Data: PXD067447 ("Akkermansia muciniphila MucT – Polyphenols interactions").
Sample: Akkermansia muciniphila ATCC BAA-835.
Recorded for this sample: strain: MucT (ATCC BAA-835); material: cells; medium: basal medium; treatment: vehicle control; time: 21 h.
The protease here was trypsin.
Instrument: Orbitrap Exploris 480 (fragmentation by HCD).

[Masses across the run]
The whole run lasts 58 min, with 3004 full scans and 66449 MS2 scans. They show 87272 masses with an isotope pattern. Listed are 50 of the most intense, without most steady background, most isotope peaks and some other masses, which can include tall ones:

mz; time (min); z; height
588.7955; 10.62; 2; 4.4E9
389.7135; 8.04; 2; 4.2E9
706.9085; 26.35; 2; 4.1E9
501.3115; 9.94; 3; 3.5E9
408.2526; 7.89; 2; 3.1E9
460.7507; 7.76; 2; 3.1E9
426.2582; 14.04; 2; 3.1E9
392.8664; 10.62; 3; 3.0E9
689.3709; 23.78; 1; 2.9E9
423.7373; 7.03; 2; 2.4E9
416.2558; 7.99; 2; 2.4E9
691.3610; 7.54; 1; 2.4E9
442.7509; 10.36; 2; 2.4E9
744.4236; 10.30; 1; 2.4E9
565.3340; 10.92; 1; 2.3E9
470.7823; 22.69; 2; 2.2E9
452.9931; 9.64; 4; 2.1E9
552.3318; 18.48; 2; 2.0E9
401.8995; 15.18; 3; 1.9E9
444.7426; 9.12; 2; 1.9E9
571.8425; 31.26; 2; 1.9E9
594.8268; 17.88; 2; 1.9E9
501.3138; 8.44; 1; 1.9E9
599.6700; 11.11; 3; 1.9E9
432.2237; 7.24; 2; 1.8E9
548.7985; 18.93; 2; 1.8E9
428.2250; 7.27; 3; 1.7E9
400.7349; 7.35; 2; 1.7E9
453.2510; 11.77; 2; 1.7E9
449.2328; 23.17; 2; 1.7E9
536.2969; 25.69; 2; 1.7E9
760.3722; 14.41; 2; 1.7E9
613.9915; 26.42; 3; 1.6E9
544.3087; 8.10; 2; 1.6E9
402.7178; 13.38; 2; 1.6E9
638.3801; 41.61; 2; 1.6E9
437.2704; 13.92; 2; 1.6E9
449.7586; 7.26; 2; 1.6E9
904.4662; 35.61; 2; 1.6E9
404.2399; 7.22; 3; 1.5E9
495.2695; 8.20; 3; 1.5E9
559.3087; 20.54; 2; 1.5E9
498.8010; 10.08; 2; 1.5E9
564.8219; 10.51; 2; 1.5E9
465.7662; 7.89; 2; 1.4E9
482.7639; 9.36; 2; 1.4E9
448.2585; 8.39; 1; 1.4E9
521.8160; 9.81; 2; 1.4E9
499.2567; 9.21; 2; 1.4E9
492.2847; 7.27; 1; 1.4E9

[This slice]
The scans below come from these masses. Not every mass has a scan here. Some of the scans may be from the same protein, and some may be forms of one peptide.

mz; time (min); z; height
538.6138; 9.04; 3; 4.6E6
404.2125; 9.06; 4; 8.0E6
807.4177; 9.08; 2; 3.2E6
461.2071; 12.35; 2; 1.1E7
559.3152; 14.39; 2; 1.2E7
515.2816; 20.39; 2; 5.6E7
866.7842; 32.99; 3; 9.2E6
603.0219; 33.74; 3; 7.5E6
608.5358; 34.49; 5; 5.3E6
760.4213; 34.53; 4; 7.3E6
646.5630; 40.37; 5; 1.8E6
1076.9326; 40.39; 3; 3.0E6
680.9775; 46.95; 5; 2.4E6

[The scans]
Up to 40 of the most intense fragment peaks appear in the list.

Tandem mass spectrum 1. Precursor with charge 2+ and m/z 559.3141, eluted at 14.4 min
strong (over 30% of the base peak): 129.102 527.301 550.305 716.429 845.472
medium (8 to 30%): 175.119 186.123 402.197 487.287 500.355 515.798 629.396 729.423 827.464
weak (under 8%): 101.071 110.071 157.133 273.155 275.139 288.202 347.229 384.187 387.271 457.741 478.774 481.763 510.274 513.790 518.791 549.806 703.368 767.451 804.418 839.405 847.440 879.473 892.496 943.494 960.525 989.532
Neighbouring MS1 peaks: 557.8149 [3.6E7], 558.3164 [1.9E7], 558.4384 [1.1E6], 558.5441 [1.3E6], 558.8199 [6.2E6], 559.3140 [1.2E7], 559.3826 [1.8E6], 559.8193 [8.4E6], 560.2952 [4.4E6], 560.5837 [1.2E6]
Assignment: SGKESELVLR
Estimated confidence: confident
Labelled peaks: 175.119 (y1), 186.123 (int(GK)), 273.155 (b3), 288.202 (y2), 384.187 (b4-18), 387.271 (y3), 402.197 (b4), 478.774 (y8-17^2), 487.287 (y8^2), 500.355 (y4), 515.798 (y9^2), 550.305 (prec-18^2), 629.396 (y5), 716.429 (y6), 827.464 (y7-18), 845.472 (y7)

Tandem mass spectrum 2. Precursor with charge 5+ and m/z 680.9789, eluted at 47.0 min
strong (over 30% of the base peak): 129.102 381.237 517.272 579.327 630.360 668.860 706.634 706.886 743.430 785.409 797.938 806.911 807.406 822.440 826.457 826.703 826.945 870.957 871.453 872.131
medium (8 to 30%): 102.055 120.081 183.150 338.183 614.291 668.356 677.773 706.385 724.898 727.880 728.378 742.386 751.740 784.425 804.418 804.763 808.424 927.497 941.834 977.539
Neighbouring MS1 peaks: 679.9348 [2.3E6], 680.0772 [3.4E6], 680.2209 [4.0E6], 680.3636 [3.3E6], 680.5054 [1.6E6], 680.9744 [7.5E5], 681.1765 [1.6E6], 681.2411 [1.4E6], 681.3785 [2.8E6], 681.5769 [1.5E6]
Assignment: VDKVHPLFNVGEIVLKGTPLMELEKFEYR
Estimated confidence: probable
Labelled peaks: 102.055 (imm. E), 120.081 (imm. F), 338.183 (y2), 517.272 (b9-17^2), 579.327 (b5), 614.291 (y4), 668.356 (b12^2), 668.860 (b12^2 iso1), 724.898 (b13^2), 727.880 (y11^2), 728.378 (y11^2 iso1), 742.386 (y5), 784.425 (y20^3), 806.911 (y13^2), 807.406 (y13^2 iso1), 822.440 (y21^3), 870.957 (y14^2), 871.453 (y22^3), 927.497 (y15^2)

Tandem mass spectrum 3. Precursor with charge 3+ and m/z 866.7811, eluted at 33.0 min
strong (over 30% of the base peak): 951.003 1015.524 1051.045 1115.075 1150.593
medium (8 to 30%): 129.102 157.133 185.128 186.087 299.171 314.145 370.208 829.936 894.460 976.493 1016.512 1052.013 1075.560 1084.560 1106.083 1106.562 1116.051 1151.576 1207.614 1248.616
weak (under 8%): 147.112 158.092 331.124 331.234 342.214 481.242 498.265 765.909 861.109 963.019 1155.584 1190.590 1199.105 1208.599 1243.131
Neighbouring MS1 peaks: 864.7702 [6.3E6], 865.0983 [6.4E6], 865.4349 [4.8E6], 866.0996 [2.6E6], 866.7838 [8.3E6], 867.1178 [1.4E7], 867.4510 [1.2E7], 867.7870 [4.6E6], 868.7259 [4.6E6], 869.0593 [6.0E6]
Assignment: LANAQAELEQARLDVSTEQAEALK
Estimated confidence: confident
Labelled peaks: 129.102 (y1-18), 147.112 (y1), 157.133 (a2), 158.092 (int(AN-28)), 185.128 (b2), 186.087 (int(AN)), 299.171 (b3), 314.145 (int(NAQ)), 331.234 (y3), 342.214 (a4), 370.208 (b4), 481.242 (b5-17), 498.265 (b5), 765.909 (y14^2), 829.936 (y15^2), 861.109 (prec-17^3), 894.460 (y16^2), 951.003 (y17^2), 976.493 (y9), 1015.524 (y18^2), 1051.045 (y19^2), 1075.560 (y10), 1106.562 (y20-17^2), 1115.075 (y20^2), 1150.593 (y21^2), 1190.590 (y11), 1199.105 (y22-17^2), 1207.614 (y22^2), 1243.131 (y23^2)

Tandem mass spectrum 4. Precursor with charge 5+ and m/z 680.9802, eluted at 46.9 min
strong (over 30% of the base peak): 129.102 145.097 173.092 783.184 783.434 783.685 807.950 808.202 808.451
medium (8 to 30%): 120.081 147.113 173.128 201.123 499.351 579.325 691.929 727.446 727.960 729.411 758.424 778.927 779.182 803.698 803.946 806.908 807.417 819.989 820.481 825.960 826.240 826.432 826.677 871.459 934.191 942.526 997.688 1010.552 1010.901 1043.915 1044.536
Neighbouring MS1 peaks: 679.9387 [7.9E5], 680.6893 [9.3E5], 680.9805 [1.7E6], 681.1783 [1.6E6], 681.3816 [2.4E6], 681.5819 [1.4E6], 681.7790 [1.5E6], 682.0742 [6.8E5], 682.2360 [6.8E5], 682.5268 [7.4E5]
The same precursor as scan 2 and at about the same time. The peaks in common include scan 2's b5, y13^2 and y22^3.
Assignment: VDKVHPLFNVGEIVLKGTPLMELEKFEYR
Estimated confidence: possible
Labelled peaks: 120.081 (imm. F), 579.325 (b5), 806.908 (y13^2), 807.417 (y13^2 iso1), 871.459 (y22^3)

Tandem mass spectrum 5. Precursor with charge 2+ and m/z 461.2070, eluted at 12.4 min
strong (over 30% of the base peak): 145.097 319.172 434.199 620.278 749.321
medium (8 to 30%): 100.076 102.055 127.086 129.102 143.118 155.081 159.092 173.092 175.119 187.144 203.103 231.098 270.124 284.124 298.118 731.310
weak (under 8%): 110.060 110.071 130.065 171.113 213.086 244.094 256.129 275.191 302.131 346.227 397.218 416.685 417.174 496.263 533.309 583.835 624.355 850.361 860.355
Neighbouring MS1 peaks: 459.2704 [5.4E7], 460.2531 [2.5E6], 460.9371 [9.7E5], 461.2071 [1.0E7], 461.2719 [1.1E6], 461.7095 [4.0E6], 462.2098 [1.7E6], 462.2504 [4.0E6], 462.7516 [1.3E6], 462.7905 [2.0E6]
Assignment: TAEGMQER
Estimated confidence: possible
Labelled peaks: 102.055 (imm. E), 145.097 (a2), 155.081 (b2-18), 173.092 (b2), 175.119 (y1), 284.124 (b3-18), 302.131 (b3), 620.278 (y5), 731.310 (y6-18), 749.321 (y6)

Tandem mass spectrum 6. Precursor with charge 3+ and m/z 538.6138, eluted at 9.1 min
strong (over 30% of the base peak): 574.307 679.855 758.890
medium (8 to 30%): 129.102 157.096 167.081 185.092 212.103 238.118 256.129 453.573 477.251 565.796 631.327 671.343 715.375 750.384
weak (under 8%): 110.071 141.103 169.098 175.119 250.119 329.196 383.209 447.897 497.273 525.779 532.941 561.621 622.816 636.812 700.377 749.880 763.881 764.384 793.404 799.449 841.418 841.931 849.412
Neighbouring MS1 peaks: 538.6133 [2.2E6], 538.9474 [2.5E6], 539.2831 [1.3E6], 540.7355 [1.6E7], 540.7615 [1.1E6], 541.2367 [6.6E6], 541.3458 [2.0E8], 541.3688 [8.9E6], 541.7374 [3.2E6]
Assignment: PSAPNPGHSGINRPGR
Estimated confidence: probable
Labelled peaks: 110.071 (imm. H), 141.103 (int(AP-28)), 157.096 (a2), 167.081 (b2-18), 169.098 (int(AP)), 175.119 (y1), 185.092 (b2), 212.103 (int(PN)), 238.118 (b3-18), 256.129 (b3), 329.196 (y3), 453.573 (y13^3), 477.251 (y14^3), 497.273 (y9^2), 525.779 (y10^2), 532.941 (prec-17^3), 565.796 (y11-17^2), 574.307 (y11^2), 622.816 (y12-17^2), 631.327 (y12^2), 671.343 (y13-17^2), 679.855 (y13^2), 715.375 (y14^2), 749.880 (y15-18^2), 750.384 (y15-17^2), 758.890 (y15^2)

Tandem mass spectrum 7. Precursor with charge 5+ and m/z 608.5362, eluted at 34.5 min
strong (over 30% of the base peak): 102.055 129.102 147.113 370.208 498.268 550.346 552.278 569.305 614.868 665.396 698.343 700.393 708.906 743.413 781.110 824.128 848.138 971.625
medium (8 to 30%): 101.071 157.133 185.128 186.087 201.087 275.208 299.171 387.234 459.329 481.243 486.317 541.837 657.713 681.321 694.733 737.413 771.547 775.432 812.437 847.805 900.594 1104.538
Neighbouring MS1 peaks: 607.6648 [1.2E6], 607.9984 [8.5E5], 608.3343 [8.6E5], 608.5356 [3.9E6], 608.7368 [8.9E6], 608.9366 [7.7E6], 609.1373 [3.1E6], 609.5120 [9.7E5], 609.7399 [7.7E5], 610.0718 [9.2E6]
Relative to scan 3, this peptide measures about 440.32 Da heavier. The peaks in common include scan 3's b2, b3, b4, b5 and y1. Shifted by that mass: scan 3's y3 to 771.547 (y7 here).
Assignment: LANAQAELEQARLDVSTEQAEALKAIKK
Estimated confidence: confident
Labelled peaks: 101.071 (imm. Q), 102.055 (imm. E), 129.102 (y1-18), 147.113 (y1), 157.133 (a2), 185.128 (b2), 186.087 (int(AN)), 201.087 (int(AE)), 275.208 (y2), 299.171 (b3), 370.208 (b4), 459.329 (y4), 481.243 (b5-17), 486.317 (y9^2), 498.268 (b5), 541.837 (y10-17^2), 550.346 (y10^2), 552.278 (b6-17), 569.305 (b6), 614.868 (y11^2), 657.713 (y18^3), 665.396 (y12^2), 681.321 (b7-17), 698.343 (b7), 700.393 (y19^3), 708.906 (y13^2), 743.413 (y20^3), 771.547 (y7), 781.110 (y21^3), 824.128 (y22^3), 847.805 (y23^3), 848.138 (y23^3 iso1), 900.594 (y8), 971.625 (y9)

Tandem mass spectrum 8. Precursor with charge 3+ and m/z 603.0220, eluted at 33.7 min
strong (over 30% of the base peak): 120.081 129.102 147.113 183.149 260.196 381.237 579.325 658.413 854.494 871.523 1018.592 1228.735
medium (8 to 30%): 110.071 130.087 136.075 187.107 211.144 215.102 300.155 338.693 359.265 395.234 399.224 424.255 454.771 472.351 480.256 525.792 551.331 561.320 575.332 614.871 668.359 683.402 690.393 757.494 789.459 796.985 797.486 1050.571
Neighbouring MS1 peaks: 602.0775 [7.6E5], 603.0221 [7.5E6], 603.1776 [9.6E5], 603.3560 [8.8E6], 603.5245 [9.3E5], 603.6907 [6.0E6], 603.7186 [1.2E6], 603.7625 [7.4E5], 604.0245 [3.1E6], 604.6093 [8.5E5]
Assignment: VDKVHPLFNVGEIVLK
Estimated confidence: confident
Labelled peaks: 110.071 (imm. H), 120.081 (imm. F), 129.102 (y1-18), 130.087 (y1-17), 147.113 (y1), 183.149 (int(PL-28)), 187.107 (a2), 211.144 (int(PL)), 215.102 (b2), 260.196 (y2), 300.155 (int(GEI)), 338.693 (b6^2), 359.265 (y3), 395.234 (b7^2), 399.224 (int(VGEI)), 424.255 (b4-18), 472.351 (y4), 480.256 (int(DKVH)), 525.792 (b9^2), 551.331 (a5), 561.320 (b5-18), 575.332 (b10^2), 579.325 (b5), 614.871 (y11^2), 658.413 (y6), 668.359 (b12^2), 683.402 (y12^2), 757.494 (y7), 789.459 (b7), 796.985 (y14^2), 797.486 (y14^2 iso1), 854.494 (y15^2), 871.523 (y8), 1018.592 (y9), 1050.571 (b9), 1228.735 (y11)

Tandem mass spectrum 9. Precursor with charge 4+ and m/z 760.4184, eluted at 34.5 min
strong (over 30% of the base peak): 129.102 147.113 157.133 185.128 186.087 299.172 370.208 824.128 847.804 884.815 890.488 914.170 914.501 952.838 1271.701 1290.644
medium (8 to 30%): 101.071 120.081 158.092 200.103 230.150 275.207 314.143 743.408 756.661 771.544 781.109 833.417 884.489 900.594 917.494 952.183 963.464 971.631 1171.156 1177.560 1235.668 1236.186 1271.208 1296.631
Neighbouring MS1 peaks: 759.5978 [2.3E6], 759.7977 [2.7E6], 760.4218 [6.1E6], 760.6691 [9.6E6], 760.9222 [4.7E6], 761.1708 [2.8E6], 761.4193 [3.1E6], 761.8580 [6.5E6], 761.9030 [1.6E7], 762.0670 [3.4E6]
Same neutral mass as scan 7, in a different charge state and at about the same time. Shared peaks include that scan's y2, y7, y8, y9, y20^3, y21^3, y22^3 and y23^3.
Assignment: LANAQAELEQARLDVSTEQAEALKAIKK
Estimated confidence: probable
Labelled peaks: 101.071 (imm. Q), 129.102 (y1-18), 147.113 (y1), 157.133 (a2), 158.092 (int(AN-28)), 185.128 (b2), 186.087 (int(AN)), 200.103 (int(AQ)), 275.207 (y2), 299.172 (b3), 370.208 (b4), 743.408 (y20^3), 771.544 (y7), 781.109 (y21^3), 824.128 (y22^3), 847.804 (y23^3), 890.488 (y24^3), 900.594 (y8), 914.170 (y25^3), 914.501 (y25^3 iso1), 952.183 (y26^3), 971.631 (y9), 1171.156 (y21^2), 1235.668 (y22^2), 1271.208 (y23^2), 1271.701 (y23^2 iso1)

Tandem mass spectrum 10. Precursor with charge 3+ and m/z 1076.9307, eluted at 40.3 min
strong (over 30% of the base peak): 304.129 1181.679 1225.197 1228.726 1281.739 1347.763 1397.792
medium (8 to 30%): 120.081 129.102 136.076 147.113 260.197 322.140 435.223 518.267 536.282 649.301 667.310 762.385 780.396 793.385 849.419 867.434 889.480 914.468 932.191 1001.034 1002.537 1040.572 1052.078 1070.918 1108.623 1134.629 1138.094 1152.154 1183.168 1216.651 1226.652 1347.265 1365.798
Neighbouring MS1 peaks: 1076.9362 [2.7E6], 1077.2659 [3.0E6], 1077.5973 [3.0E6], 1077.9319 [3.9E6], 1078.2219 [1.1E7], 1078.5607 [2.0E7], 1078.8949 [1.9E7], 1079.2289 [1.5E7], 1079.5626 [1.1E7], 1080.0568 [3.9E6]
Relative to scan 8, the neutral mass is about 1421.73 Da heavier. The peaks in common include that scan's y1, y2 and y11.
Assignment: ASYLTMLSPSVSGKVDKVHPLFNVGEIVLK
Estimated confidence: probable
Labelled peaks: 120.081 (imm. F), 129.102 (y1-18), 136.076 (imm. Y), 147.113 (y1), 260.197 (y2), 304.129 (b3-18), 322.140 (b3), 435.223 (b4), 518.267 (b5-18), 536.282 (b5), 649.301 (b6-18), 667.310 (b6), 762.385 (b7-18), 780.396 (b7), 849.419 (b8-18), 867.434 (b8), 1001.034 (b19^2), 1070.918 (prec-18^3), 1181.679 (y22^2), 1225.197 (y23^2), 1228.726 (y11), 1281.739 (y24^2), 1347.265 (y25^2), 1347.763 (y12-18), 1365.798 (y12), 1397.792 (y26^2)

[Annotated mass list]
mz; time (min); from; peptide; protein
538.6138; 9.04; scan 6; PSAPNPGHSGINRPGR; -
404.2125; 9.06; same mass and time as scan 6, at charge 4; PSAPNPGHSGINRPGR; -
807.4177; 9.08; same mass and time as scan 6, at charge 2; PSAPNPGHSGINRPGR; -
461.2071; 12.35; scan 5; TAEGMQER (only a guess); a variant or close relative of Efflux transporter, RND family, MFP subunit (B2UNN6), if the peptide is right
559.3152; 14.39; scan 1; SGKESELVLR; Efflux transporter, RND family, MFP subunit (B2UNN6)
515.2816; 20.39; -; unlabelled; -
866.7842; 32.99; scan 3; LANAQAELEQARLDVSTEQAEALK; Efflux transporter, RND family, MFP subunit (B2UNN6)
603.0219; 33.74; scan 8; VDKVHPLFNVGEIVLK; Efflux transporter, RND family, MFP subunit (B2UNN6)
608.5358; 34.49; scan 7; LANAQAELEQARLDVSTEQAEALKAIKK; Efflux transporter, RND family, MFP subunit (B2UNN6)
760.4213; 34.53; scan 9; LANAQAELEQARLDVSTEQAEALKAIKK; Efflux transporter, RND family, MFP subunit (B2UNN6)
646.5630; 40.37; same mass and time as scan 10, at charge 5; ASYLTMLSPSVSGKVDKVHPLFNVGEIVLK; Efflux transporter, RND family, MFP subunit (B2UNN6)
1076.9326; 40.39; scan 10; ASYLTMLSPSVSGKVDKVHPLFNVGEIVLK; Efflux transporter, RND family, MFP subunit (B2UNN6)
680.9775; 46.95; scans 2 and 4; VDKVHPLFNVGEIVLKGTPLMELEKFEYR; Efflux transporter, RND family, MFP subunit (B2UNN6)

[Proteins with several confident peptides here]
- Scans 1, 2, 3, 7, 8, 9 and 10: 6 peptides of Efflux transporter, RND family, MFP subunit (Amuc_1939, B2UNN6). These scans cover residues 71-113, 116-143 and 151-160 of its 370 residues. Scans 4 and 5 may belong here too.